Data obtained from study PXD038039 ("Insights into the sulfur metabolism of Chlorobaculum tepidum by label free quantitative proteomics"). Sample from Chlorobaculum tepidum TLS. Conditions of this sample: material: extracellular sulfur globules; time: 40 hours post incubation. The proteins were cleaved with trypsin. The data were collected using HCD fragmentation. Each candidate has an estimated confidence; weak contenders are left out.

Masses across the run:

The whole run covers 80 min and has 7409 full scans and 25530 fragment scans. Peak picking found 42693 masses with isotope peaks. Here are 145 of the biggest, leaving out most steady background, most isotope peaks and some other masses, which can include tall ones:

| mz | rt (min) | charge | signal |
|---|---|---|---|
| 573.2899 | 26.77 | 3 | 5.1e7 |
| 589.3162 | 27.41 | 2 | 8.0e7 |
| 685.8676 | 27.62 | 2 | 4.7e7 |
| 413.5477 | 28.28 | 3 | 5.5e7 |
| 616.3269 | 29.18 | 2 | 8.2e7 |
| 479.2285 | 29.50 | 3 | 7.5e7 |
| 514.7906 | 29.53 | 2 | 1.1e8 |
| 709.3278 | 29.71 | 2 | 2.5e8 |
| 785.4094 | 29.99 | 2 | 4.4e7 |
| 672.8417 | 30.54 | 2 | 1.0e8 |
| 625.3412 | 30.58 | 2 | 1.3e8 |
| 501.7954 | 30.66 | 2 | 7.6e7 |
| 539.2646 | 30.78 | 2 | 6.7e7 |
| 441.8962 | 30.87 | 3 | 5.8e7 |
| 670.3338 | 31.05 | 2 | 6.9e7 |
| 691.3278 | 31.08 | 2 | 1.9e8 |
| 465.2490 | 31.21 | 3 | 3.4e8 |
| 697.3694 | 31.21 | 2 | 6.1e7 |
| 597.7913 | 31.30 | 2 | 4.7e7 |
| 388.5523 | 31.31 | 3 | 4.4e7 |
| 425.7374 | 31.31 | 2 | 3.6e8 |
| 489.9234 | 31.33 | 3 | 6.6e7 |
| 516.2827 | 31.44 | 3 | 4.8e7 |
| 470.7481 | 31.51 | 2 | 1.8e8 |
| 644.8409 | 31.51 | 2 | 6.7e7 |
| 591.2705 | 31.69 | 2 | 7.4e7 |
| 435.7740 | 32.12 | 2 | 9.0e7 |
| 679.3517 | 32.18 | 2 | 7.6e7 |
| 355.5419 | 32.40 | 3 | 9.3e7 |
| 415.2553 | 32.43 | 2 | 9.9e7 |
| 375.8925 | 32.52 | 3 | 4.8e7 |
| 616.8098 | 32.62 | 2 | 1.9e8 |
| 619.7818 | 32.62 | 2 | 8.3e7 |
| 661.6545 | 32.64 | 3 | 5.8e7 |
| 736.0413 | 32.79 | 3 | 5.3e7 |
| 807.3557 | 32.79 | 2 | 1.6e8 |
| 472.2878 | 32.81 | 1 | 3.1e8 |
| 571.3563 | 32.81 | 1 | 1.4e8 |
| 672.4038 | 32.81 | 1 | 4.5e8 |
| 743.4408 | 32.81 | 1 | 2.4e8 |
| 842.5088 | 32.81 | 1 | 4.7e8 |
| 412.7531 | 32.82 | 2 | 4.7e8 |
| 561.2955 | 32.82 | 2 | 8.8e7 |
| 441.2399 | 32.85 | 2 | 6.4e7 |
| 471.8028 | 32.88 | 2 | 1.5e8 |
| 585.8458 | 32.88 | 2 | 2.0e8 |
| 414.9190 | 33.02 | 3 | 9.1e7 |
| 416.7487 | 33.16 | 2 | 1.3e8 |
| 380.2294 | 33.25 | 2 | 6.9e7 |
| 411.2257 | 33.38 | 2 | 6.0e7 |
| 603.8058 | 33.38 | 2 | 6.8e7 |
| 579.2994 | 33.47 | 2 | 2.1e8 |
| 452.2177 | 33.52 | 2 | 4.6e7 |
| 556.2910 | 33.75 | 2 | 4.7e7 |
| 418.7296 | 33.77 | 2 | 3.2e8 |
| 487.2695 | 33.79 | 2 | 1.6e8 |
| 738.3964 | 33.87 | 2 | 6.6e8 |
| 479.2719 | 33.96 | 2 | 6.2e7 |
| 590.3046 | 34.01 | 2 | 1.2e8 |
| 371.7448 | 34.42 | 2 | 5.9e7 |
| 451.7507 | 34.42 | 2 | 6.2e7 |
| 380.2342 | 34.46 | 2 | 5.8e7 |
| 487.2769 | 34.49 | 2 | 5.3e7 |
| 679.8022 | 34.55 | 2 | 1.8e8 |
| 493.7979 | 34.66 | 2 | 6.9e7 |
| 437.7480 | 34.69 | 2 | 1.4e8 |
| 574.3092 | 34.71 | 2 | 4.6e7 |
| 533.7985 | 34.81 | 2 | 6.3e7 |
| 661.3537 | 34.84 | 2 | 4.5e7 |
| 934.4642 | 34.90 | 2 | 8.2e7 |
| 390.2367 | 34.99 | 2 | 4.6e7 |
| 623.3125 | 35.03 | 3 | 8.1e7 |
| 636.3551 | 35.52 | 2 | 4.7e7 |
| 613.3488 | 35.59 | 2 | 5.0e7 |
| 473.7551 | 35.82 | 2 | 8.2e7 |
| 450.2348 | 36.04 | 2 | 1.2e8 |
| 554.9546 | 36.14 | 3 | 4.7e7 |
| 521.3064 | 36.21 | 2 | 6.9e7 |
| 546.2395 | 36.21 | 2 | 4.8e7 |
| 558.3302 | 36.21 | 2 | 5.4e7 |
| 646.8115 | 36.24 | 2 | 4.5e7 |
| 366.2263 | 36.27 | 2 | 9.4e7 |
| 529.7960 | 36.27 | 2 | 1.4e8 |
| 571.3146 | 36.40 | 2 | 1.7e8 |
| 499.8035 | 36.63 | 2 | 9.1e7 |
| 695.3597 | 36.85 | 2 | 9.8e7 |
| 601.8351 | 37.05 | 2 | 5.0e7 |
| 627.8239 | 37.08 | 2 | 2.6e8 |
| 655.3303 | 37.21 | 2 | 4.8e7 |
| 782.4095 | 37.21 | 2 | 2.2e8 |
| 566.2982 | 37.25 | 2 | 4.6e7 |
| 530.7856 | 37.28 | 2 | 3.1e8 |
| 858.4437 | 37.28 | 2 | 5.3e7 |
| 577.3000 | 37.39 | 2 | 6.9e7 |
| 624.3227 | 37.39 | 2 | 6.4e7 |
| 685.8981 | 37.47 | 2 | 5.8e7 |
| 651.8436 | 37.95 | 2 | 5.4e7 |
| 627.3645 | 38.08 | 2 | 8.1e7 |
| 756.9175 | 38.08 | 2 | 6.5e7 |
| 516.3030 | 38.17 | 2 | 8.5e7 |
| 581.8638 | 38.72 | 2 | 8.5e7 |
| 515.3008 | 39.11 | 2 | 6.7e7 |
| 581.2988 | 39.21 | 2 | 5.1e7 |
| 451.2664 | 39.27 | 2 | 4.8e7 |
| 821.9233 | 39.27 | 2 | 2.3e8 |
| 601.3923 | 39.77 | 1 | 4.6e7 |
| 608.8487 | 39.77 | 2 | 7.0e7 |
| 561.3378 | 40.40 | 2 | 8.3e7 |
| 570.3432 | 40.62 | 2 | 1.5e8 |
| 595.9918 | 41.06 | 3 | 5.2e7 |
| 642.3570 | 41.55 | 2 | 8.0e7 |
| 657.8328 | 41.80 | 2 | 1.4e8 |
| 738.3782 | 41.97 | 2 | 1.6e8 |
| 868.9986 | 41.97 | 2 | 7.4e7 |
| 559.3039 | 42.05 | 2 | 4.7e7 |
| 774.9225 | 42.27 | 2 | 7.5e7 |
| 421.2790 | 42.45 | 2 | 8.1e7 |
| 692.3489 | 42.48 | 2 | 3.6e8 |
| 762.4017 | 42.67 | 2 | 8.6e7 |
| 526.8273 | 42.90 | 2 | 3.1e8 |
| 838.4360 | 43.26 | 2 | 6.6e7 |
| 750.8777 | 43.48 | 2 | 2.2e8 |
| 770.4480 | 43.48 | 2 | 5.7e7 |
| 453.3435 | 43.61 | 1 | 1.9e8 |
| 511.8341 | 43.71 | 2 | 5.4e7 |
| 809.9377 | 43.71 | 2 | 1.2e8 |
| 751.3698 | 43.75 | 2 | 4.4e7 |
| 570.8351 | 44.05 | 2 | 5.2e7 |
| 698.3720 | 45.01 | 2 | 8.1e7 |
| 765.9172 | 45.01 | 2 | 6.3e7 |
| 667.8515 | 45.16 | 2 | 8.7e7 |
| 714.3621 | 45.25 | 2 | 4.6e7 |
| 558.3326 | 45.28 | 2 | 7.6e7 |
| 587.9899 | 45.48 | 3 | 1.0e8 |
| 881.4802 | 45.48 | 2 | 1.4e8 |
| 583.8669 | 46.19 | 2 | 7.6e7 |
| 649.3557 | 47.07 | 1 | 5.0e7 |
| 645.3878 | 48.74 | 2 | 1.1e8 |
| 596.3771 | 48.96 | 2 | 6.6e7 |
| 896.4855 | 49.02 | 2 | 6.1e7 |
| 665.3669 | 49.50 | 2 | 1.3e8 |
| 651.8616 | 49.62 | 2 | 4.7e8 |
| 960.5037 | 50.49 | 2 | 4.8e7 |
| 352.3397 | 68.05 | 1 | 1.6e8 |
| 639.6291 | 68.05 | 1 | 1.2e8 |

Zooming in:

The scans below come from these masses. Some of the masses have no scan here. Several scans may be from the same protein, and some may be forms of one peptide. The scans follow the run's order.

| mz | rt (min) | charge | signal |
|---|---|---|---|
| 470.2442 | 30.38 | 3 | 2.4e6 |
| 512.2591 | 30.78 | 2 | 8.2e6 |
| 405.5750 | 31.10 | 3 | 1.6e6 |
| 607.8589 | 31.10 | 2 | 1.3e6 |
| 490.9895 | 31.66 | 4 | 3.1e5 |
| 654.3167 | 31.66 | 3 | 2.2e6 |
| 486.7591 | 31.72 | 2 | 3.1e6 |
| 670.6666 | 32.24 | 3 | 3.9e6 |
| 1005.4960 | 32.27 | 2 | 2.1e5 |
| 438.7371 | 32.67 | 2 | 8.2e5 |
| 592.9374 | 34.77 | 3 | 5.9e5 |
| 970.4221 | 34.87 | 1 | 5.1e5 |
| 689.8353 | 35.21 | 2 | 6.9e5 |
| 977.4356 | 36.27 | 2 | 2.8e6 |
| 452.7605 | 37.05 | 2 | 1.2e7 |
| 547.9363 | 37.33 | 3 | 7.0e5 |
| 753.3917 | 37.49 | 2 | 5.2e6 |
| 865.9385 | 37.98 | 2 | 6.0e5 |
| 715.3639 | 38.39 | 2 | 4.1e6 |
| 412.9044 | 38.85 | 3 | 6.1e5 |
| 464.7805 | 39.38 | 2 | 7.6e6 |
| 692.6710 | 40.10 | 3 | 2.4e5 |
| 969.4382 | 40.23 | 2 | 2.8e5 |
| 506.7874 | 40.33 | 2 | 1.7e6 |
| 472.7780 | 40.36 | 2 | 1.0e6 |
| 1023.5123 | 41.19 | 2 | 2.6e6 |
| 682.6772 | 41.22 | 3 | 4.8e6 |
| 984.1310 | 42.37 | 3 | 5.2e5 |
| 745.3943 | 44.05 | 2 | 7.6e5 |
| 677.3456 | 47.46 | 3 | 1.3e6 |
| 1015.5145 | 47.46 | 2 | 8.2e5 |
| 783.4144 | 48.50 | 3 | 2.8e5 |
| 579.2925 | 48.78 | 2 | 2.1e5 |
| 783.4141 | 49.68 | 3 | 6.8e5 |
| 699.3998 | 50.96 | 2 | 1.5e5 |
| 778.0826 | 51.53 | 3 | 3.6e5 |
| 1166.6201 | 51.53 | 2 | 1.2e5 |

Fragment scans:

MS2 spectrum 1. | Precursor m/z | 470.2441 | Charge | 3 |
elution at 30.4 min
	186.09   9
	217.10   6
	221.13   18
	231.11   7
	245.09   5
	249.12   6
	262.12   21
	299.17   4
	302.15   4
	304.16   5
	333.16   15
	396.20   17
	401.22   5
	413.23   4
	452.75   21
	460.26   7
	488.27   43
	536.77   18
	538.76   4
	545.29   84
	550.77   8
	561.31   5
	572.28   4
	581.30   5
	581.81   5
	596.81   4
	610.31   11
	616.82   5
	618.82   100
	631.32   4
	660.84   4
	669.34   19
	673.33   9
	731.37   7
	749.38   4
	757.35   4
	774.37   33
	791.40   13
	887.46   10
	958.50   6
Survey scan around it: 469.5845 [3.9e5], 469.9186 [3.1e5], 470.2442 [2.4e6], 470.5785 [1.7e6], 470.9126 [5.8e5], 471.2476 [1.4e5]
Sequences that fit:
* ATFNAITTERER, 99%
Peak annotations: 304.16 = y2 | 460.26 = y3 | 791.40 = y6 | 396.20 = y6^2 | 452.75 = y7^2 | 488.27 = y8^2 | 545.29 = y9^2 | 618.82 = y10^2 | 669.34 = y11^2 | 572.28 = y4-NH3 | 673.33 = y5-NH3 | 774.37 = y6-NH3 | 887.46 = y7-NH3 | 958.50 = y8-NH3 | 536.77 = y9-NH3^2 | 610.31 = y10-NH3^2 | 660.84 = y11-NH3^2 | 302.15 = b3-H2O | 186.09 = internal NA | 221.13 = internal TF-CO | 231.11 = internal TF-H2O | 249.12 = internal TF | 262.12 = internal FN | 299.17 = internal NAI | 333.16 = internal FNA

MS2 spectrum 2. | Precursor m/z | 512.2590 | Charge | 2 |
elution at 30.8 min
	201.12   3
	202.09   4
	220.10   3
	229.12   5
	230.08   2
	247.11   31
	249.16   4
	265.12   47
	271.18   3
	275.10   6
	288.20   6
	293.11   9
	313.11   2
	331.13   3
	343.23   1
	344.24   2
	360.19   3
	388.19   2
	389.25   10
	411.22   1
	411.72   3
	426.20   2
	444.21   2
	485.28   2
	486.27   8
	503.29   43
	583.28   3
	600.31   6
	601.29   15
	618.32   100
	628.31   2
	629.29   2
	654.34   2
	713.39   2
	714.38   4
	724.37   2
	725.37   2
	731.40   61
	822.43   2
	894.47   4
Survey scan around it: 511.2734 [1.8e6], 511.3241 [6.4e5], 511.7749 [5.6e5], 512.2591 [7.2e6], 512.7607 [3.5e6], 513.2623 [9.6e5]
Sequences that fit:
* EYIDNTIR, 99%
Peak annotations: 288.20 = y2 | 389.25 = y3 | 503.29 = y4 | 618.32 = y5 | 731.40 = y6 | 894.47 = y7 | 293.11 = b2 | 271.18 = y2-NH3 | 485.28 = y4-H2O | 486.27 = y4-NH3 | 600.31 = y5-H2O | 601.29 = y5-NH3 | 713.39 = y6-H2O | 714.38 = y6-NH3 | 275.10 = b2-H2O | 388.19 = b3-H2O | 265.12 = a2 | 201.12 = internal ID-CO | 229.12 = internal ID | 230.08 = internal DN | 313.11 = internal DNT-H2O | 331.13 = internal DNT | 444.21 = internal IDNT

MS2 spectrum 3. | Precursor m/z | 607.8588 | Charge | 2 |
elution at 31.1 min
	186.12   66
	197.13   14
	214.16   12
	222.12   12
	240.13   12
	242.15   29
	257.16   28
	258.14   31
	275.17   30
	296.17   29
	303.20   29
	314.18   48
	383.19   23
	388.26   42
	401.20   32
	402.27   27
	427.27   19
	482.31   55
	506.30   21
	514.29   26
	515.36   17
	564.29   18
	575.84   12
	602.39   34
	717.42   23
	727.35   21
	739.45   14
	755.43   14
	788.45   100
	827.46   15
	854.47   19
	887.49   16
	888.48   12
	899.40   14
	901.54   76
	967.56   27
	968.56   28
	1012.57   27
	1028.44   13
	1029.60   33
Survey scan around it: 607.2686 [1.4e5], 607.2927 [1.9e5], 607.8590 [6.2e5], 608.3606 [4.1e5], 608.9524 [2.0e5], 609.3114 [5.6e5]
Sequences that fit:
* GKQIADTIIQK, 99%
Peak annotations: 275.17 = y2 | 388.26 = y3 | 602.39 = y5 | 717.42 = y6 | 788.45 = y7 | 901.54 = y8 | 1029.60 = y9 | 186.12 = b2 | 314.18 = b3 | 427.27 = b4 | 827.46 = b8 | 257.16 = y2-H2O | 258.14 = y2-NH3 | 1012.57 = y9-NH3 | 506.30 = y9-H2O^2 | 296.17 = b3-H2O | 214.16 = internal QI-CO | 242.15 = internal QI | 401.20 = internal IADT

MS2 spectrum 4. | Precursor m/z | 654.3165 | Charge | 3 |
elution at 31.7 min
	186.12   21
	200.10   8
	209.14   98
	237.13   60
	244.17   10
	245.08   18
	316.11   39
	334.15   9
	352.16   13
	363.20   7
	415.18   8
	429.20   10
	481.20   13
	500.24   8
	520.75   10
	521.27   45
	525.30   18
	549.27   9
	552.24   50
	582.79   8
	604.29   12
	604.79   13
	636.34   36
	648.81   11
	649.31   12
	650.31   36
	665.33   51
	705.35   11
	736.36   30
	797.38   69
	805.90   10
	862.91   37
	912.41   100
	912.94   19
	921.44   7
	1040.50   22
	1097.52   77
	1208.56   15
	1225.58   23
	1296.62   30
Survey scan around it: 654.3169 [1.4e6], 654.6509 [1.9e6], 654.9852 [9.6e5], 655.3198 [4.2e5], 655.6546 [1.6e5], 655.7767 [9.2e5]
Sequences that fit:
* HVDEALAQGKDFESATSR, 99%
Peak annotations: 363.20 = y3 | 521.27 = y5 | 650.31 = y6 | 797.38 = y7 | 912.41 = y8 | 1040.50 = y9 | 520.75 = y9^2 | 1097.52 = y10 | 549.27 = y10^2 | 1225.58 = y11 | 1296.62 = y12 | 648.81 = y12^2 | 705.35 = y13^2 | 862.91 = y16^2 | 237.13 = b2 | 352.16 = b3 | 481.20 = b4 | 552.24 = b5 | 665.33 = b6 | 736.36 = b7 | 921.44 = b9 | 582.79 = b11^2 | 1208.56 = y11-NH3 | 604.29 = y11-H2O^2 | 604.79 = y11-NH3^2 | 334.15 = b3-H2O | 209.14 = a2 | 186.12 = internal GK | 200.10 = internal AQ | 245.08 = internal DE | 316.11 = internal DEA | 415.18 = internal VDEA | 429.20 = internal DEAL | 649.31 = y12^2 iso1

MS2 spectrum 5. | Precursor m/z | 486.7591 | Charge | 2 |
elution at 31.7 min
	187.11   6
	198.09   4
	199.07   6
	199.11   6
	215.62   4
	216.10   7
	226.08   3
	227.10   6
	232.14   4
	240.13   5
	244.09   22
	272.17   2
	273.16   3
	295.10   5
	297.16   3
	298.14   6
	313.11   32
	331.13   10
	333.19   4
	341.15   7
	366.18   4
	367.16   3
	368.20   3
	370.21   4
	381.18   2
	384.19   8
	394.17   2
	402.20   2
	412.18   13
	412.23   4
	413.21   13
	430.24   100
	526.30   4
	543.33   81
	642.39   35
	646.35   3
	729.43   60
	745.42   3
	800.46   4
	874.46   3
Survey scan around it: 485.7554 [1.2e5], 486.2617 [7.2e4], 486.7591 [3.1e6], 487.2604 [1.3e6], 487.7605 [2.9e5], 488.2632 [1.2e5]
Sequences that fit:
* DGASVLPTGR, 99%
Peak annotations: 232.14 = y2 | 333.19 = y3 | 430.24 = y4 | 543.33 = y5 | 272.17 = y5^2 | 642.39 = y6 | 729.43 = y7 | 800.46 = y8 | 244.09 = b3 | 331.13 = b4 | 412.23 = y4-H2O | 413.21 = y4-NH3 | 526.30 = y5-NH3 | 226.08 = b3-H2O | 313.11 = b4-H2O | 412.18 = b5-H2O | 216.10 = a3 | 187.11 = internal SV | 199.11 = internal PT

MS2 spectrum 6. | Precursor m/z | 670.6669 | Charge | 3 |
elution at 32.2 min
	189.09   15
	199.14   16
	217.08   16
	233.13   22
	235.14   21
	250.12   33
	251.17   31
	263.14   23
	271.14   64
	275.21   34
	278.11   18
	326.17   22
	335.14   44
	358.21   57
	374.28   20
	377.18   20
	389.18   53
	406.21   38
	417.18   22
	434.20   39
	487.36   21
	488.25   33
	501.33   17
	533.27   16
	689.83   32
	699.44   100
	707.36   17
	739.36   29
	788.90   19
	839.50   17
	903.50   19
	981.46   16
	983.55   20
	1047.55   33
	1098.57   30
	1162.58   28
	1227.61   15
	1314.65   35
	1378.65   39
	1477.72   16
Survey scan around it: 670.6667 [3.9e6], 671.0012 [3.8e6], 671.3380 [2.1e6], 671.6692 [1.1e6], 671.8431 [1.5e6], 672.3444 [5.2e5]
Sequences that fit:
* VGNYVVSEDGSGM[Oxidation]PDIVKK, 99%
Peak annotations: 275.21 = y2 | 374.28 = y3 | 487.36 = y4 | 699.44 = y6 | 903.50 = y8 | 1047.55 = y10 | 1162.58 = y11 | 1378.65 = y13 | 689.83 = y13^2 | 1477.72 = y14 | 739.36 = y14^2 | 788.90 = y15^2 | 271.14 = b3 | 434.20 = b4 | 533.27 = b5 | 839.50 = y8-CH4SO | 983.55 = y10-CH4SO | 1314.65 = y13-CH4SO | 707.36 = y14-CH4SO^2 | 417.18 = b4-NH3 | 406.21 = a4 | 189.09 = internal SE-CO | 199.14 = internal VV | 217.08 = internal SE | 235.14 = internal YV-CO | 250.12 = internal NY-CO | 263.14 = internal YV | 278.11 = internal NY | 326.17 = internal PDI | 335.14 = internal GNY | 377.18 = internal NYV

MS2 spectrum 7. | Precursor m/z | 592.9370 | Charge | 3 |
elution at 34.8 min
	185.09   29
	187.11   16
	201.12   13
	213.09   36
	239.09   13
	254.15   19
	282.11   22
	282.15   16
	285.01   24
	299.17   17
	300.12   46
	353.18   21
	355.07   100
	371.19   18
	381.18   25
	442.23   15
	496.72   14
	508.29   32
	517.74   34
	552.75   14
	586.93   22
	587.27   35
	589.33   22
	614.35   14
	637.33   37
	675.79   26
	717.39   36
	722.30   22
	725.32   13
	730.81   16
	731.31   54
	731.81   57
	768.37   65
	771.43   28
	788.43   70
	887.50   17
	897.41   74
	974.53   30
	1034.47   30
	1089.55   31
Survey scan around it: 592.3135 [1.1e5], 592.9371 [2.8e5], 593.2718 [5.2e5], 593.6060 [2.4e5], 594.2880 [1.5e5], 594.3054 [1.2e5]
Sequences that fit:
* QGLQDNSHEMESFVR, 99%
Peak annotations: 508.29 = y4 | 637.33 = y5 | 768.37 = y6 | 897.41 = y7 | 1034.47 = y8 | 517.74 = y8^2 | 675.79 = y11^2 | 299.17 = b3 | 730.81 = y12-H2O^2 | 731.31 = y12-NH3^2 | 282.15 = b3-NH3 | 725.32 = b7-H2O | 586.93 = precursor-H2O^3 | 587.27 = precursor-H2O^3 iso1 | 731.81 = y12-NH3^2 iso1

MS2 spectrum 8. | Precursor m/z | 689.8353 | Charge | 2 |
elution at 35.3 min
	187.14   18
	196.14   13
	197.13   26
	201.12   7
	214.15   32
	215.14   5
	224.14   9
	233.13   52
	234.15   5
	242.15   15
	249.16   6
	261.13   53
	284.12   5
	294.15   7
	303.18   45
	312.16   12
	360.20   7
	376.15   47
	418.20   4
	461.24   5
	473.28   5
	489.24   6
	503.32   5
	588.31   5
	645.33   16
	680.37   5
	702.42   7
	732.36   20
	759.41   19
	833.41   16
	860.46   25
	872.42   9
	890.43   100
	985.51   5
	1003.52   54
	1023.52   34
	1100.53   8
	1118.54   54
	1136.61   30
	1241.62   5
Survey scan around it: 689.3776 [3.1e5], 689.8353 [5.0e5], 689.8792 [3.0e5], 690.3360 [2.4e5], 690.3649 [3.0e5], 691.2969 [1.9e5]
Sequences that fit:
* M[Oxidation]LDIGTSGGLDGAR, 99%
Peak annotations: 303.18 = y3 | 418.20 = y4 | 588.31 = y6 | 645.33 = y7 | 732.36 = y8 | 833.41 = y9 | 890.43 = y10 | 1003.52 = y11 | 1118.54 = y12 | 261.13 = b2 | 376.15 = b3 | 489.24 = b4 | 872.42 = y10-H2O | 985.51 = y11-H2O | 1100.53 = y12-H2O | 197.13 = b2-CH4SO | 312.16 = b3-CH4SO | 233.13 = a2 | 461.24 = a4

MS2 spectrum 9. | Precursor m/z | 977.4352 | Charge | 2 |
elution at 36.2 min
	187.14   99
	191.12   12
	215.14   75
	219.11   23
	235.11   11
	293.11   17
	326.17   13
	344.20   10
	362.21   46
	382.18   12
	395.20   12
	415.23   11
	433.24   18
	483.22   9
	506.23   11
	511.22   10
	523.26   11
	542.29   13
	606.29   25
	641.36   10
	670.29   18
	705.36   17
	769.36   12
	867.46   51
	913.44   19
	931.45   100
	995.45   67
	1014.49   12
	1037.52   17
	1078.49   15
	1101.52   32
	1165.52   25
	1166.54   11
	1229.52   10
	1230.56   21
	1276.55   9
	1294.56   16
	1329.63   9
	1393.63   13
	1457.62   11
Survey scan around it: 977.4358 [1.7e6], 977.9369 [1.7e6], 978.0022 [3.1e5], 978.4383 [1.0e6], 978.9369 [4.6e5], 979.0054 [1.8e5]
Sequences that fit:
* TIFAYESM[Oxidation]PEVMQM[Dioxidation]TK, 25%
* TIFAYESM[Oxidation]PEVM[Dioxidation]QMTK, 15%
* none of these, 60%
Peak annotations (first sequence): 670.29 = y5 | 769.36 = y6 | 995.45 = y8 | 1229.52 = y10 | 215.14 = b2 | 362.21 = b3 | 433.24 = b4 | 1078.49 = y9-CH4SO | 1165.52 = y10-CH4SO | 1294.56 = y11-CH4SO | 1457.62 = y12-CH4SO | 344.20 = b3-H2O | 415.23 = b4-H2O | 187.14 = a2 | 326.17 = internal PEV | 382.18 = internal FAY | 511.22 = internal FAYE

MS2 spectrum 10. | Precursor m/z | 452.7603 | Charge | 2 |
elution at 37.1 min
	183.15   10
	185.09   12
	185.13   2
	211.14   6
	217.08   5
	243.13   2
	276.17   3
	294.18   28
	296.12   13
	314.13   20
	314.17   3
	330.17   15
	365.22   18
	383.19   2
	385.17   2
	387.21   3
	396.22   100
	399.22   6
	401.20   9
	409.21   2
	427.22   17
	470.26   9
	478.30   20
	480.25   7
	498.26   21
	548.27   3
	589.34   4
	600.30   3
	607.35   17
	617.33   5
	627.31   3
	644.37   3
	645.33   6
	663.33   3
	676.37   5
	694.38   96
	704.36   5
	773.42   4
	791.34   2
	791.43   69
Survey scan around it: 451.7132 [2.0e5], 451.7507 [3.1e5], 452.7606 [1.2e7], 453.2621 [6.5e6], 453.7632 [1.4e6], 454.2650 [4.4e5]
Sequences that fit:
* IPSELAFK, 99%
Peak annotations: 294.18 = y2 | 365.22 = y3 | 478.30 = y4 | 607.35 = y5 | 694.38 = y6 | 791.43 = y7 | 396.22 = y7^2 | 211.14 = b2 | 427.22 = b4 | 276.17 = y2-H2O | 589.34 = y5-H2O | 676.37 = y6-H2O | 773.42 = y7-H2O | 387.21 = y7-H2O^2 | 409.21 = b4-H2O | 183.15 = a2 | 399.22 = a4 | 185.09 = internal PS | 185.13 = internal LA | 217.08 = internal SE | 243.13 = internal EL | 296.12 = internal PSE-H2O | 314.13 = internal PSE | 314.17 = internal ELA | 330.17 = internal SEL | 401.20 = internal SELA | 498.26 = internal PSELA | 645.33 = internal PSELAF

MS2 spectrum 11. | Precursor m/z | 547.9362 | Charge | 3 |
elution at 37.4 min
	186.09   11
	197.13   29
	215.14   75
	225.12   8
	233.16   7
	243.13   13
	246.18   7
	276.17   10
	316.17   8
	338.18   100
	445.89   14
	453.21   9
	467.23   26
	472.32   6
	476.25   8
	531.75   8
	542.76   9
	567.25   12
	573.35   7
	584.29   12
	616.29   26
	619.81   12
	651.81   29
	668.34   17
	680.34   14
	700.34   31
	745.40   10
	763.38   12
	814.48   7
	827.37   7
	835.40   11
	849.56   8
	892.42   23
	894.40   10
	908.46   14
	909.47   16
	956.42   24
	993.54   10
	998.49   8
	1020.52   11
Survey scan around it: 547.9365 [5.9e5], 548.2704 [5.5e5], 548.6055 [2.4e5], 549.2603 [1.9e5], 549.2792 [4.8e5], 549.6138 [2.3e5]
Sequences that fit:
* ELPAFKEM[Oxidation]LNDYR, 99%
Peak annotations: 338.18 = y2 | 453.21 = y3 | 567.25 = y4 | 680.34 = y5 | 827.37 = y6 | 956.42 = y7 | 542.76 = y8^2 | 616.29 = y9^2 | 651.81 = y10^2 | 700.34 = y11^2 | 467.23 = y11^3 | 243.13 = b2 | 763.38 = y6-CH4SO | 892.42 = y7-CH4SO | 1020.52 = y8-CH4SO | 584.29 = y9-CH4SO^2 | 619.81 = y10-CH4SO^2 | 668.34 = y11-CH4SO^2 | 225.12 = b2-H2O | 215.14 = a2 | 276.17 = internal FK | 316.17 = internal PAF | 476.25 = internal AFKE

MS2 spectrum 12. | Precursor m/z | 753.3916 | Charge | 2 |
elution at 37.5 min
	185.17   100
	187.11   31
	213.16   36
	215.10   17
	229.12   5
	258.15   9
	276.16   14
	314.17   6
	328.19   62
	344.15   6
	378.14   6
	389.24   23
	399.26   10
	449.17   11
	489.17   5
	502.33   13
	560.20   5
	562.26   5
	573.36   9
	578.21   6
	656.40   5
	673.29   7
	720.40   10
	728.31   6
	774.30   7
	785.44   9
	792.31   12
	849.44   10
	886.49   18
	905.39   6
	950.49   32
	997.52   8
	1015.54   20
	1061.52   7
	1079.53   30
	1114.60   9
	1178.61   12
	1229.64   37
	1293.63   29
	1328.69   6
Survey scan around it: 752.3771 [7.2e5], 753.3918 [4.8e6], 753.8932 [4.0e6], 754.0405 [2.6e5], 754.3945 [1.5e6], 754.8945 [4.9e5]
Sequences that fit:
* IVDVETEM[Oxidation]AIIEK, 99%
Peak annotations: 276.16 = y2 | 389.24 = y3 | 502.33 = y4 | 573.36 = y5 | 720.40 = y6 | 849.44 = y7 | 950.49 = y8 | 1079.53 = y9 | 1178.61 = y10 | 1293.63 = y11 | 213.16 = b2 | 328.19 = b3 | 258.15 = y2-H2O | 656.40 = y6-CH4SO | 785.44 = y7-CH4SO | 886.49 = y8-CH4SO | 1015.54 = y9-CH4SO | 1061.52 = y9-H2O | 1114.60 = y10-CH4SO | 1229.64 = y11-CH4SO | 1328.69 = y12-CH4SO | 185.17 = a2 | 187.11 = internal VD-CO | 215.10 = internal VD | 229.12 = internal VE | 314.17 = internal VDV | 344.15 = internal DVE | 378.14 = internal TEM[Oxidation] | 449.17 = internal TEM[Oxidation]A

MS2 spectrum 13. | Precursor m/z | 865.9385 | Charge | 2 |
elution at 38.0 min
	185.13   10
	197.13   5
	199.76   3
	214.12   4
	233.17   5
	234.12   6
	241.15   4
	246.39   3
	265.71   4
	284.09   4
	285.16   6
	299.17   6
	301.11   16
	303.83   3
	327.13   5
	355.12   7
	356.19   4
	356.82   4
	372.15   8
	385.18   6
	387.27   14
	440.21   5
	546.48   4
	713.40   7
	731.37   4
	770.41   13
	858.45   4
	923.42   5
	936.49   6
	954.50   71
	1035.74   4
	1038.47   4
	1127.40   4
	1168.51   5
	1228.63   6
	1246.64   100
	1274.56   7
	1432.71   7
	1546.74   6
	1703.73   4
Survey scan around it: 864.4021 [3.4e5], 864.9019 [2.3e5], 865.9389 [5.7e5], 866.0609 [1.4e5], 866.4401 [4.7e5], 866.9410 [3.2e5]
Sequences that fit: none found

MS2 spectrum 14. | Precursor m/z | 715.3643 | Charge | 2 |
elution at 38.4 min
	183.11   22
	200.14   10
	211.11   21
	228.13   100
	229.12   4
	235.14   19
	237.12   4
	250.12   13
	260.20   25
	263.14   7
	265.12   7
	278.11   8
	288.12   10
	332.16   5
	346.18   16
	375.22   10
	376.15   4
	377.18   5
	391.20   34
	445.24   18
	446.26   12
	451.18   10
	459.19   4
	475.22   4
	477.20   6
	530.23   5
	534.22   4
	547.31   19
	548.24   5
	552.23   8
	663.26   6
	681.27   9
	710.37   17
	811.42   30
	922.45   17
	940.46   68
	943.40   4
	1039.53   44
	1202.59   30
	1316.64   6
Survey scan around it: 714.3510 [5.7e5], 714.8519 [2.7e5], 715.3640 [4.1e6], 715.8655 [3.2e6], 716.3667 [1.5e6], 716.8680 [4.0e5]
Sequences that fit:
* LNYVETYTADIK, 99%
Peak annotations: 260.20 = y2 | 375.22 = y3 | 446.26 = y4 | 547.31 = y5 | 710.37 = y6 | 811.42 = y7 | 940.46 = y8 | 1039.53 = y9 | 1202.59 = y10 | 1316.64 = y11 | 228.13 = b2 | 391.20 = b3 | 922.45 = y8-H2O | 211.11 = b2-NH3 | 200.14 = a2 | 229.12 = internal VE | 235.14 = internal YV-CO | 237.12 = internal TY-CO | 250.12 = internal NY-CO | 263.14 = internal YV | 265.12 = internal TY | 278.11 = internal NY | 288.12 = internal TAD | 377.18 = internal NYV | 451.18 = internal YTAD

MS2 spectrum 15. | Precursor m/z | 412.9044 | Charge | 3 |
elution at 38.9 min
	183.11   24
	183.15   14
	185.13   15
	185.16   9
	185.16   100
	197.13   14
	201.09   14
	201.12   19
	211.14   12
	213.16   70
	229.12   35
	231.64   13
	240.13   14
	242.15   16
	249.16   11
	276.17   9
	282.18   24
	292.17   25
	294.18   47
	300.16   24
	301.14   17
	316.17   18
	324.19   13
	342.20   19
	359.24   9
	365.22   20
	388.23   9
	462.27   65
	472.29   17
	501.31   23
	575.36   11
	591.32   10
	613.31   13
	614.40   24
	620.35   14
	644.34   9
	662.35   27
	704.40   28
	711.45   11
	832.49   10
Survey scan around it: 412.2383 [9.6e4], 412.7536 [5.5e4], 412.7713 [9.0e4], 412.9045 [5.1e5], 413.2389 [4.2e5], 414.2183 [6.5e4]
Sequences that fit:
* AGLYKELPAFK, 99%
Peak annotations: 294.18 = y2 | 365.22 = y3 | 183.11 = y3^2 | 462.27 = y4 | 231.64 = y4^2 | 575.36 = y5 | 704.40 = y6 | 832.49 = y7 | 242.15 = b3 | 662.35 = b6 | 276.17 = y2-H2O | 644.34 = b6-H2O | 282.18 = internal LPA | 316.17 = internal PAF

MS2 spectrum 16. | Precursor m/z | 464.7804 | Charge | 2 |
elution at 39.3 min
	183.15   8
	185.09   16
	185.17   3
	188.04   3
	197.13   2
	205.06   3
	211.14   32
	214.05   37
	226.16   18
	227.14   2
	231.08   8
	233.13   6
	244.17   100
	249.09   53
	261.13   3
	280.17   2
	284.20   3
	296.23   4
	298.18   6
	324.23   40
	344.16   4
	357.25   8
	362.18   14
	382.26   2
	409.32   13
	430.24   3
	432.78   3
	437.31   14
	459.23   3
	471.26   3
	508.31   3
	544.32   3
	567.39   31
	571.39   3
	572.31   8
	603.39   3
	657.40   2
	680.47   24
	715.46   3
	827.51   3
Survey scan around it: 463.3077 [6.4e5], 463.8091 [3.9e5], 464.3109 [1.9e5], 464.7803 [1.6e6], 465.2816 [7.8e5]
Sequences that fit:
* TM[Oxidation]LPLIPK, 99%
Peak annotations: 244.17 = y2 | 357.25 = y3 | 567.39 = y5 | 284.20 = y5^2 | 680.47 = y6 | 827.51 = y7 | 249.09 = b2 | 362.18 = b3 | 459.23 = b4 | 572.31 = b5 | 226.16 = y2-H2O | 227.14 = y2-NH3 | 185.09 = b2-CH4SO | 231.08 = b2-H2O | 298.18 = b3-CH4SO | 344.16 = b3-H2O | 508.31 = b5-CH4SO | 544.32 = a5 | 432.78 = precursor-CH4SO^2 | 183.15 = internal LP-CO | 211.14 = internal LP | 233.13 = internal M[Oxidation]L-CO | 261.13 = internal M[Oxidation]L | 324.23 = internal LPL | 437.31 = internal LPLI | 471.26 = internal M[Oxidation]LPL

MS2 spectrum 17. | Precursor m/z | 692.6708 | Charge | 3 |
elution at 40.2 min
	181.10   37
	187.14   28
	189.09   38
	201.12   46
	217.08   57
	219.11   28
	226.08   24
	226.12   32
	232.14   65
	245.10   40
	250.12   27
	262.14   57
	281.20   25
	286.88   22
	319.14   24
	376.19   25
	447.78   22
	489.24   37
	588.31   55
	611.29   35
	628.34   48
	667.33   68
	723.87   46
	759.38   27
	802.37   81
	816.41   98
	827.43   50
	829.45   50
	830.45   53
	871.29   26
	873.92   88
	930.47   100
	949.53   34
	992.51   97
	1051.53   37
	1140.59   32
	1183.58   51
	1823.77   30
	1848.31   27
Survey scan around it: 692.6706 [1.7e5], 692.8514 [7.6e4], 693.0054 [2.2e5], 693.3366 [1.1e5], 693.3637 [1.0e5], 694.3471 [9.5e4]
Sequences that fit:
* TDLDNAILFRDPENEASR, 90%
Peak annotations: 802.37 = y7 | 667.33 = y11^2 | 723.87 = y12^2 | 759.38 = y13^2 | 816.41 = y14^2 | 873.92 = y15^2 | 930.47 = y16^2 | 217.08 = b2 | 189.09 = a2
Probable second peptide in the scan: M[Oxidation]PFYQIVAADGR (2+, m/z 692.34): 232.14 = y2 | 245.10 = b2 | 489.24 = y5 | 588.31 = y6 | 829.45 = y8 | 992.51 = y9

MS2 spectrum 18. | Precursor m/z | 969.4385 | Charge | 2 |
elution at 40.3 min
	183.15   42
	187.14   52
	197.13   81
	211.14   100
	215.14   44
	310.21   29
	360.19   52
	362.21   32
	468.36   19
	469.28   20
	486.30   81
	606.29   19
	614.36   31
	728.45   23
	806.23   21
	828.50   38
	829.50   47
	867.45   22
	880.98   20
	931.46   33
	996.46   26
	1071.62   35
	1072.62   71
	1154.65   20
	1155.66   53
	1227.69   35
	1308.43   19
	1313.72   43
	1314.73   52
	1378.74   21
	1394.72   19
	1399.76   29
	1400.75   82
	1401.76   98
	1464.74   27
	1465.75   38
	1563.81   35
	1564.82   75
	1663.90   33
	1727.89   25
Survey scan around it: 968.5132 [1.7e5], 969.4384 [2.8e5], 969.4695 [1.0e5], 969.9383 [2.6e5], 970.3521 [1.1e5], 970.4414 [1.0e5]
Sequences that fit:
* TIFAYESM[Oxidation]PEVM[Oxidation]QMTK, 20%
* TIFAYESMPEVM[Oxidation]QM[Oxidation]TK, 20%
* TIFAYESM[Oxidation]PEVMQM[Oxidation]TK, 20%
* none of these, 40%
Peak annotations (first sequence): 215.14 = b2 | 362.21 = b3 | 197.13 = b2-H2O | 187.14 = a2
Probable second peptide in the scan: IPVYSSAM[Oxidation]GSVTLQPTLR (2+, m/z 968.51): 211.14 = b2 | 310.21 = b3 | 486.30 = y4 | 614.36 = y5 | 828.50 = y7 | 1071.62 = y10

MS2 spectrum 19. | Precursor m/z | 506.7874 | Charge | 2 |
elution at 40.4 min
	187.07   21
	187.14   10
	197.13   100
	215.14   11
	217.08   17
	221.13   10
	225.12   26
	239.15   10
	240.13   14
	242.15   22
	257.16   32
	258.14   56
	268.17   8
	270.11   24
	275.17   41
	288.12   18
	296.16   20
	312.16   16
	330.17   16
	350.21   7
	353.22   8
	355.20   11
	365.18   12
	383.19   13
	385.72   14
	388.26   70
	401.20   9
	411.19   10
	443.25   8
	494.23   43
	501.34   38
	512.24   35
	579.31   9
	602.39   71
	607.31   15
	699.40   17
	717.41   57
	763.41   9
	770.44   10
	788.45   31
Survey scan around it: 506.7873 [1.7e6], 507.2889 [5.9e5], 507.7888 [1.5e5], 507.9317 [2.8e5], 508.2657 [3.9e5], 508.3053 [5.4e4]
Compared with scan 3, the neutral mass is about 202.14 Da lighter. Recurring here: scan 3's y2, y3, y5, y6 and y7. Shifted by that mass: scan 3's b4 to 225.12 (b2 here).
Sequences that fit:
* [Gln->pyro-Glu]-QIADTIIQK, 99%
Peak annotations: 275.17 = y2 | 388.26 = y3 | 501.34 = y4 | 602.39 = y5 | 717.41 = y6 | 788.45 = y7 | 225.12 = b2 | 296.16 = b3 | 411.19 = b4 | 512.24 = b5 | 257.16 = y2-H2O | 258.14 = y2-NH3 | 699.40 = y6-H2O | 350.21 = y6-H2O^2 | 770.44 = y7-H2O | 385.72 = y7-H2O^2 | 494.23 = b5-H2O | 607.31 = b6-H2O | 197.13 = a2 | 268.17 = a3 | 383.19 = a4 | 187.07 = internal AD | 187.14 = internal TI-CO | 215.14 = internal TI | 217.08 = internal DT | 242.15 = internal IQ | 270.11 = internal ADT-H2O | 288.12 = internal ADT | 312.16 = internal DTI-H2O | 330.17 = internal DTI | 401.20 = internal IADT | 443.25 = internal DTII

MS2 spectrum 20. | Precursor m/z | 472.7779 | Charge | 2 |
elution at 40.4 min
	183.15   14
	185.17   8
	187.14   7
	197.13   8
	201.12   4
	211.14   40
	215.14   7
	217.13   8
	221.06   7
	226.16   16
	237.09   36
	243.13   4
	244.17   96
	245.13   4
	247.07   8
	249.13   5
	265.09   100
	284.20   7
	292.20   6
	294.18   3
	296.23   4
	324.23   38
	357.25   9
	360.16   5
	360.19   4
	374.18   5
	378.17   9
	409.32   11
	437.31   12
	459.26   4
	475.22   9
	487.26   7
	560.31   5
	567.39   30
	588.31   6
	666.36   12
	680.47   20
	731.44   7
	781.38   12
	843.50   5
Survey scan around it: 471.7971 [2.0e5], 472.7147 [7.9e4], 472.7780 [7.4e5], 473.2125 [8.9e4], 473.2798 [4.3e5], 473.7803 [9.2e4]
Relative to scan 16, this peptide measures about 16.00 Da heavier. The peaks in common include that scan's y2, y3, y5, y5^2 and y6. Shifted by that mass: scan 16's b2 to 265.09, b3 to 378.17, b4 to 475.22, b5 to 588.31, y7 to 843.50.
Sequences that fit:
* TM[Dioxidation]LPLIPK, 90%
Peak annotations: 244.17 = y2 | 357.25 = y3 | 567.39 = y5 | 284.20 = y5^2 | 680.47 = y6 | 843.50 = y7 | 265.09 = b2 | 378.17 = b3 | 475.22 = b4 | 588.31 = b5 | 226.16 = y2-H2O | 247.07 = b2-H2O | 360.16 = b3-H2O | 237.09 = a2 | 560.31 = a5 | 183.15 = internal LP-CO | 211.14 = internal LP | 324.23 = internal LPL | 374.18 = internal M[Dioxidation]LP | 437.31 = internal LPLI | 487.26 = internal M[Dioxidation]LPL

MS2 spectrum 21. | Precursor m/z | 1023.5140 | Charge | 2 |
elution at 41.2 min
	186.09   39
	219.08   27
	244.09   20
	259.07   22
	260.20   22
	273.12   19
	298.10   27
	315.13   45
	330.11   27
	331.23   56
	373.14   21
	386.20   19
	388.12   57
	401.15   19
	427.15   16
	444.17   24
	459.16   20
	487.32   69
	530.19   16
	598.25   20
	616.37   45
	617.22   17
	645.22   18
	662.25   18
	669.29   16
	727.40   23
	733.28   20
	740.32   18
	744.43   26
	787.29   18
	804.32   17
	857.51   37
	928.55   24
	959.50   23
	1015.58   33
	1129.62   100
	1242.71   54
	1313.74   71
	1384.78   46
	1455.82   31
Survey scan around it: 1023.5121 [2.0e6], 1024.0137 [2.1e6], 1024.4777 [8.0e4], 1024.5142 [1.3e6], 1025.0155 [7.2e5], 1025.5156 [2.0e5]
Sequences that fit:
* ANEEM[Oxidation]AAAINSALQEGVALK, 99%
Peak annotations: 260.20 = y2 | 331.23 = y3 | 487.32 = y5 | 616.37 = y6 | 744.43 = y7 | 857.51 = y8 | 928.55 = y9 | 1015.58 = y10 | 1129.62 = y11 | 1242.71 = y12 | 1313.74 = y13 | 1384.78 = y14 | 1455.82 = y15 | 186.09 = b2 | 315.13 = b3 | 444.17 = b4 | 662.25 = b6 | 733.28 = b7 | 804.32 = b8 | 727.40 = y7-NH3 | 298.10 = b3-NH3 | 427.15 = b4-NH3 | 598.25 = b6-CH4SO | 645.22 = b6-NH3 | 669.29 = b7-CH4SO | 740.32 = b8-CH4SO | 787.29 = b8-NH3 | 219.08 = internal M[Oxidation]A | 244.09 = internal NE | 273.12 = internal NSA | 373.14 = internal NEE | 386.20 = internal AINS

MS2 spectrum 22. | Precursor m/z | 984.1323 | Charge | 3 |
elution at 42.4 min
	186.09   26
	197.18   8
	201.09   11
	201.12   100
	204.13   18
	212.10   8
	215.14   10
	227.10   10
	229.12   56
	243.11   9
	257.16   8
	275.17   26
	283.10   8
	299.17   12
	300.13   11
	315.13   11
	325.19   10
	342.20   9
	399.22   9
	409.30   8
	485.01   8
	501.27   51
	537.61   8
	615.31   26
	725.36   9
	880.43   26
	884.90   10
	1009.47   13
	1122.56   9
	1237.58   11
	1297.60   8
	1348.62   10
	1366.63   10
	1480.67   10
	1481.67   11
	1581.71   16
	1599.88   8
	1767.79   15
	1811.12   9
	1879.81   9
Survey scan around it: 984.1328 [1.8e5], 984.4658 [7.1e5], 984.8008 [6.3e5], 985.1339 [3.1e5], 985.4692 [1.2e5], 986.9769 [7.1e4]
Sequences that fit:
* DLIGQNAELTQWTDQDLEHQNPEAGK, 99%
Peak annotations: 204.13 = y2 | 275.17 = y3 | 501.27 = y5 | 615.31 = y6 | 880.43 = y8 | 1009.47 = y9 | 1122.56 = y10 | 1237.58 = y11 | 1480.67 = y13 | 1581.71 = y14 | 1767.79 = y15 | 229.12 = b2 | 342.20 = b3 | 399.22 = b4 | 257.16 = y3-H2O | 725.36 = y7-H2O | 1348.62 = y12-NH3 | 201.12 = a2 | 186.09 = internal GQ | 201.09 = internal AE | 212.10 = internal NP | 215.14 = internal LT | 227.10 = internal PE | 243.11 = internal QN | 299.17 = internal IGQ | 300.13 = internal GQN | 315.13 = internal NAE | 1481.67 = y13 iso1

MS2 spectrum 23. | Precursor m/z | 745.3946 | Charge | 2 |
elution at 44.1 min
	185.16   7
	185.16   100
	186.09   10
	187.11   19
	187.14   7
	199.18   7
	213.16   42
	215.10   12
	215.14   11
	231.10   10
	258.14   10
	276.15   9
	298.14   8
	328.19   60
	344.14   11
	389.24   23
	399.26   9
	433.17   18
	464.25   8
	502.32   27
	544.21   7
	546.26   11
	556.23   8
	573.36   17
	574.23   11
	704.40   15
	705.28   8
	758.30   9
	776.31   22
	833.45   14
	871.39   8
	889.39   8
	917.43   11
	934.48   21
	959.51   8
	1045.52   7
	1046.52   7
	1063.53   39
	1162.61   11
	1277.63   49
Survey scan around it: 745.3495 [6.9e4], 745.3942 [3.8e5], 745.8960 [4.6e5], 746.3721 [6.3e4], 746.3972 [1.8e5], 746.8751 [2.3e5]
Against scan 12, this peptide measures about 15.99 Da lighter. Recurring here: scan 12's b2, b3, y2, y3, y4 and y5. Moved by the same mass: that scan's y6 to 704.40, y7 to 833.45, y8 to 934.48, y9 to 1063.53, y10 to 1162.61.
Sequences that fit:
* IVDVETEMAIIEK, 99%
Peak annotations: 276.15 = y2 | 389.24 = y3 | 502.32 = y4 | 573.36 = y5 | 704.40 = y6 | 833.45 = y7 | 934.48 = y8 | 1063.53 = y9 | 1162.61 = y10 | 1277.63 = y11 | 213.16 = b2 | 328.19 = b3 | 917.43 = b8 | 258.14 = y2-H2O | 1045.52 = y9-H2O | 185.16 = a2 | 187.11 = internal VD-CO | 215.10 = internal VD | 231.10 = internal ET | 344.14 = internal DVE | 433.17 = internal TEMA | 1046.52 = y9-H2O iso1

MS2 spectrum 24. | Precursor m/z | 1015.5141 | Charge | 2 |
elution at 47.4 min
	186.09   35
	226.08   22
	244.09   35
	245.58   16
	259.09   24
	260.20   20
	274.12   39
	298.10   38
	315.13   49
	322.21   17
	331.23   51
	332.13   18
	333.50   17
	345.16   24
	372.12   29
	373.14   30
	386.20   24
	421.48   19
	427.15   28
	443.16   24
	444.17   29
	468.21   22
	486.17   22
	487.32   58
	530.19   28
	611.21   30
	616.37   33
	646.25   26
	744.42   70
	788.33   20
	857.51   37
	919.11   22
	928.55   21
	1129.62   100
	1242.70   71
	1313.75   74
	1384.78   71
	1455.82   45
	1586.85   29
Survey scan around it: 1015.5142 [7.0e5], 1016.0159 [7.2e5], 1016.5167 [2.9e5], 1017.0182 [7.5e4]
Against scan 21, this peptide measures about 16.00 Da lighter. Shared peaks include scan 21's y7, y8, y9, y11, y12, y13, y14 and y15. Shifted by that mass: that scan's b6 to 646.25, b8 to 788.33.
Sequences that fit:
* ANEEMAAAINSALQEGVALK, 99%
Peak annotations: 260.20 = y2 | 331.23 = y3 | 487.32 = y5 | 616.37 = y6 | 744.42 = y7 | 857.51 = y8 | 928.55 = y9 | 1129.62 = y11 | 1242.70 = y12 | 1313.75 = y13 | 1384.78 = y14 | 1455.82 = y15 | 1586.85 = y16 | 186.09 = b2 | 315.13 = b3 | 444.17 = b4 | 646.25 = b6 | 788.33 = b8 | 298.10 = b3-NH3 | 427.15 = b4-NH3 | 226.08 = internal NE-H2O | 244.09 = internal NE | 259.09 = internal EE | 274.12 = internal MAA | 332.13 = internal EMA | 345.16 = internal MAAA | 373.14 = internal NEE | 386.20 = internal AINS

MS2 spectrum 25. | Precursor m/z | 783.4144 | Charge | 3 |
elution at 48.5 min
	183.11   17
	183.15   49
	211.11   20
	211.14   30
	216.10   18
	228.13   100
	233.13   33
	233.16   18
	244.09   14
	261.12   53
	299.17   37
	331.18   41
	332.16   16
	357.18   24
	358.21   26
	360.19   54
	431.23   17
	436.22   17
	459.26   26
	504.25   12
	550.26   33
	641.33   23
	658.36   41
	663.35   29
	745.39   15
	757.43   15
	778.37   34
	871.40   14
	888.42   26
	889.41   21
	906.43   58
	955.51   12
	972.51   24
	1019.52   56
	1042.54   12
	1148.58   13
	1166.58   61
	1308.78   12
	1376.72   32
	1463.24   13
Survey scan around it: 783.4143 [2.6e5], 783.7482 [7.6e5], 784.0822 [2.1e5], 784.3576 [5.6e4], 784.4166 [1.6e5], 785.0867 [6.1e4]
Sequences that fit:
* LNAPYVVSQPLFIQDINSW[Oxidation]K, 75%
* none of these, 25%
Peak annotations: 436.22 = y3 | 550.26 = y4 | 663.35 = y5 | 778.37 = y6 | 906.43 = y7 | 1019.52 = y8 | 1166.58 = y9 | 1376.72 = y11 | 228.13 = b2 | 299.17 = b3 | 658.36 = b6 | 757.43 = b7 | 972.51 = b9 | 331.18 = y2-H2O | 332.16 = y2-NH3 | 888.42 = y7-H2O | 889.41 = y7-NH3 | 1148.58 = y9-H2O | 211.11 = b2-NH3 | 641.33 = b6-NH3 | 183.15 = internal PL-CO | 211.14 = internal PL | 216.10 = internal SQ | 233.13 = internal PY-CO | 244.09 = internal QD | 261.12 = internal PY | 357.18 = internal IQD | 358.21 = internal PLF | 360.19 = internal PYV | 431.23 = internal APYV | 459.26 = internal PYVV | 504.25 = internal FIQD

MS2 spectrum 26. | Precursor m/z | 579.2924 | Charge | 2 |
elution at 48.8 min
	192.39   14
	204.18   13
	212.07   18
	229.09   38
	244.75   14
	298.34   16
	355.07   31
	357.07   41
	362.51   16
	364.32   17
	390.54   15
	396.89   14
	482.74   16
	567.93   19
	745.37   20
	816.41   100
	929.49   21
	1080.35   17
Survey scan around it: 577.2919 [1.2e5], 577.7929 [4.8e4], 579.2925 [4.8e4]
Sequences that fit:
* NNIAM[Dioxidation]LFFR, 40%
* none of these, 60%
Peak annotations: 745.37 = y5 | 816.41 = y6 | 929.49 = y7 | 229.09 = b2 | 212.07 = b2-NH3

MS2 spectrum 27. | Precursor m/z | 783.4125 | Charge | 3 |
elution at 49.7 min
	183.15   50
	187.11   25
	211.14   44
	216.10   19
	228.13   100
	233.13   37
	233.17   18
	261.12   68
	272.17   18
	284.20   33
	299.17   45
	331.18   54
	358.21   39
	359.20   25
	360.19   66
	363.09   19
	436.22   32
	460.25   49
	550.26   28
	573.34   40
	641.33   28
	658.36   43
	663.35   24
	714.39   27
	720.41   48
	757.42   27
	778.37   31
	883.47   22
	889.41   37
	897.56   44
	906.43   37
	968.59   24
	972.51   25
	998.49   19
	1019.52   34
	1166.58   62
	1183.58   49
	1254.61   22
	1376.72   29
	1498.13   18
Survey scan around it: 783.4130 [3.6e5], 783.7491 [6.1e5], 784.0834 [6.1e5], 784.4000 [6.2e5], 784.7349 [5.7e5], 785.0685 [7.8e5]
Sequences that fit:
* LNAPYVVSQPLFIQDINSW[Oxidation]K, 75%
* none of these, 25%
Peak annotations: 436.22 = y3 | 550.26 = y4 | 663.35 = y5 | 778.37 = y6 | 906.43 = y7 | 1019.52 = y8 | 1166.58 = y9 | 1376.72 = y11 | 228.13 = b2 | 299.17 = b3 | 658.36 = b6 | 757.42 = b7 | 972.51 = b9 | 331.18 = y2-H2O | 889.41 = y7-NH3 | 641.33 = b6-NH3 | 358.21 = internal PLF | 360.19 = internal PYV | 714.39 = internal PLFIQD

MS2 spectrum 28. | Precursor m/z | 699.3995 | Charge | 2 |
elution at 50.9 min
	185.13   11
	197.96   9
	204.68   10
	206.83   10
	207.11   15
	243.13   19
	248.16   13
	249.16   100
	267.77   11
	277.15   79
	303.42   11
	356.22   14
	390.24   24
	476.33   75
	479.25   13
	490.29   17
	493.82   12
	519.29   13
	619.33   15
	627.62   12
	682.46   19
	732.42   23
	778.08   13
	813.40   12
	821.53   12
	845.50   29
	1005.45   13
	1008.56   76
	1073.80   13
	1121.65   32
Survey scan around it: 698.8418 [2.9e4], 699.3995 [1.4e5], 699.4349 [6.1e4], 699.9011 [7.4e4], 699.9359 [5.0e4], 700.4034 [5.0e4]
Sequences that fit:
* LYIYLLELETK, 99%
Peak annotations: 248.16 = y2 | 490.29 = y4 | 619.33 = y5 | 732.42 = y6 | 845.50 = y7 | 1008.56 = y8 | 1121.65 = y9 | 277.15 = b2 | 390.24 = b3 | 249.16 = a2 | 243.13 = internal LE | 356.22 = internal LLE | 519.29 = internal YLLE

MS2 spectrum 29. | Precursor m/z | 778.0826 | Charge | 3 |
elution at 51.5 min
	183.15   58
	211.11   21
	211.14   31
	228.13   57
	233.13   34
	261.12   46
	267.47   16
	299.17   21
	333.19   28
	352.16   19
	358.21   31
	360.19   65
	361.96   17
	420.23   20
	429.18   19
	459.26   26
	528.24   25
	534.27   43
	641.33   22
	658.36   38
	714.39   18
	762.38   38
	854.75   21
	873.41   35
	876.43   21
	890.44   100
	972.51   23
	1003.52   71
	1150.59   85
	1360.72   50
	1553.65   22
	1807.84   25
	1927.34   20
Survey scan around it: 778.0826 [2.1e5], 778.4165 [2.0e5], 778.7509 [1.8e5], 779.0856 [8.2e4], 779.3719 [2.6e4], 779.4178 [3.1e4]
Sequences that fit:
* LNAPYVVSQPLFIQDINSWK, 99%
Peak annotations: 333.19 = y2 | 420.23 = y3 | 534.27 = y4 | 762.38 = y6 | 890.44 = y7 | 1003.52 = y8 | 1150.59 = y9 | 1360.72 = y11 | 228.13 = b2 | 299.17 = b3 | 658.36 = b6 | 972.51 = b9 | 873.41 = y7-NH3 | 211.11 = b2-NH3 | 641.33 = b6-NH3 | 183.15 = internal PL-CO | 211.14 = internal PL | 233.13 = internal PY-CO | 261.12 = internal PY | 358.21 = internal PLF | 360.19 = internal PYV | 459.26 = internal PYVV

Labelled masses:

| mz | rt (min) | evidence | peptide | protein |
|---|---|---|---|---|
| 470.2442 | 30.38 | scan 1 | ATFNAITTERER | magnesium chelatase (H2VFJ5) |
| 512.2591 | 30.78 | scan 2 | EYIDNTIR | magnesium chelatase (H2VFJ5) |
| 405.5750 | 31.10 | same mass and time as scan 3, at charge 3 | GKQIADTIIQK | magnesium chelatase (H2VFJ5) |
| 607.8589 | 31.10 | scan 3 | GKQIADTIIQK | magnesium chelatase (H2VFJ5) |
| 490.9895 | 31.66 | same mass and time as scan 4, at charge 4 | HVDEALAQGKDFESATSR | magnesium chelatase (H2VFJ5) |
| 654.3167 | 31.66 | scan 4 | HVDEALAQGKDFESATSR | magnesium chelatase (H2VFJ5) |
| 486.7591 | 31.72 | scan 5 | DGASVLPTGR | magnesium chelatase (H2VFJ5) |
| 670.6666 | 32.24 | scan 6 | VGNYVVSEDGSGM[Oxidation]PDIVKK | magnesium chelatase (H2VFJ5) |
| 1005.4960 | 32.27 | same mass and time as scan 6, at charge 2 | VGNYVVSEDGSGM[Oxidation]PDIVKK | magnesium chelatase (H2VFJ5) |
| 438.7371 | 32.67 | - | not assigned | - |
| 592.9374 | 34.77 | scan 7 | QGLQDNSHEMESFVR | magnesium chelatase (H2VFJ5) |
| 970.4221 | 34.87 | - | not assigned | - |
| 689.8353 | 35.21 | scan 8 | M[Oxidation]LDIGTSGGLDGAR | 6-phosphogluconate dehydrogenase, decarboxylating, putative (Q8KBB5) |
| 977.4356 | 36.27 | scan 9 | TIFAYESM[Oxidation]PEVMQM[Dioxidation]TK (only a guess) | magnesium chelatase (H2VFJ5), if the peptide is right |
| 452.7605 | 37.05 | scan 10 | IPSELAFK | magnesium chelatase (H2VFJ5) |
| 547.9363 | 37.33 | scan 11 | ELPAFKEM[Oxidation]LNDYR | magnesium chelatase (H2VFJ5) |
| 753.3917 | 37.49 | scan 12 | IVDVETEM[Oxidation]AIIEK | magnesium chelatase (H2VFJ5) |
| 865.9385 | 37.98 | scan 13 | not assigned | - |
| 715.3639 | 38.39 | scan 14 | LNYVETYTADIK | magnesium chelatase (H2VFJ5) |
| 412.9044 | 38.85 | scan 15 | AGLYKELPAFK | magnesium chelatase (H2VFJ5) |
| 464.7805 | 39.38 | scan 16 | TM[Oxidation]LPLIPK | magnesium chelatase (H2VFJ5) |
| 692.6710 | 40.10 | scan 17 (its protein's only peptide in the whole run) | TDLDNAILFRDPENEASR | CBS domain protein (Q8KDK9) (rests on one peptide) |
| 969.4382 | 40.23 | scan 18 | TIFAYESM[Oxidation]PEVM[Oxidation]QMTK (only a guess) | magnesium chelatase (H2VFJ5), if the peptide is right |
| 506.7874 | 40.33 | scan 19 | [Gln->pyro-Glu]-QIADTIIQK | magnesium chelatase (H2VFJ5) |
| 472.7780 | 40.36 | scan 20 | TM[Dioxidation]LPLIPK | magnesium chelatase (H2VFJ5) |
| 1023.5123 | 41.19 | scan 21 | ANEEM[Oxidation]AAAINSALQEGVALK | magnesium chelatase (H2VFJ5) |
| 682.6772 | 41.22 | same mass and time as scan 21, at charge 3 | ANEEM[Oxidation]AAAINSALQEGVALK | magnesium chelatase (H2VFJ5) |
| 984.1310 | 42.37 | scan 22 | DLIGQNAELTQWTDQDLEHQNPEAGK | magnesium chelatase (H2VFJ5) |
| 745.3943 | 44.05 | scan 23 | IVDVETEMAIIEK | magnesium chelatase (H2VFJ5) |
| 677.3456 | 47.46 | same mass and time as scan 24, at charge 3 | ANEEMAAAINSALQEGVALK | magnesium chelatase (H2VFJ5) |
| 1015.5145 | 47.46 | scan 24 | ANEEMAAAINSALQEGVALK | magnesium chelatase (H2VFJ5) |
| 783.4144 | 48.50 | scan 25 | LNAPYVVSQPLFIQDINSW[Oxidation]K (uncertain) | magnesium chelatase (H2VFJ5), if the peptide is right |
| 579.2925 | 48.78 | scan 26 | NNIAM[Dioxidation]LFFR (only a guess) | magnesium chelatase (H2VFJ5), if the peptide is right |
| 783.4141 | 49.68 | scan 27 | LNAPYVVSQPLFIQDINSW[Oxidation]K (uncertain) | magnesium chelatase (H2VFJ5), if the peptide is right |
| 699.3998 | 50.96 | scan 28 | LYIYLLELETK | magnesium chelatase (H2VFJ5) |
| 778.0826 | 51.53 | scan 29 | LNAPYVVSQPLFIQDINSWK | magnesium chelatase (H2VFJ5) |
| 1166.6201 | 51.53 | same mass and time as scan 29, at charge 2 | LNAPYVVSQPLFIQDINSWK | magnesium chelatase (H2VFJ5) |

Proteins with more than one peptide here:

- Scans 1, 2, 3, 4, 5, 6, 7, 10, 11, 12, 14, 15, 16, 19, 20, 21, 22, 23, 24, 28 and 29: 18 peptides of magnesium chelatase (CT1955, H2VFJ5). These scans cover residues 54-79, 128-146, 172-179, 277-284, 351-370, 510-521, 666-683, 690-702, 727-737, 841-875, 893-902, 912-919, 921-931, 1039-1056 and 1159-1170 of its 1295 residues. Scans 9, 18, 25, 26 and 27 may belong here too.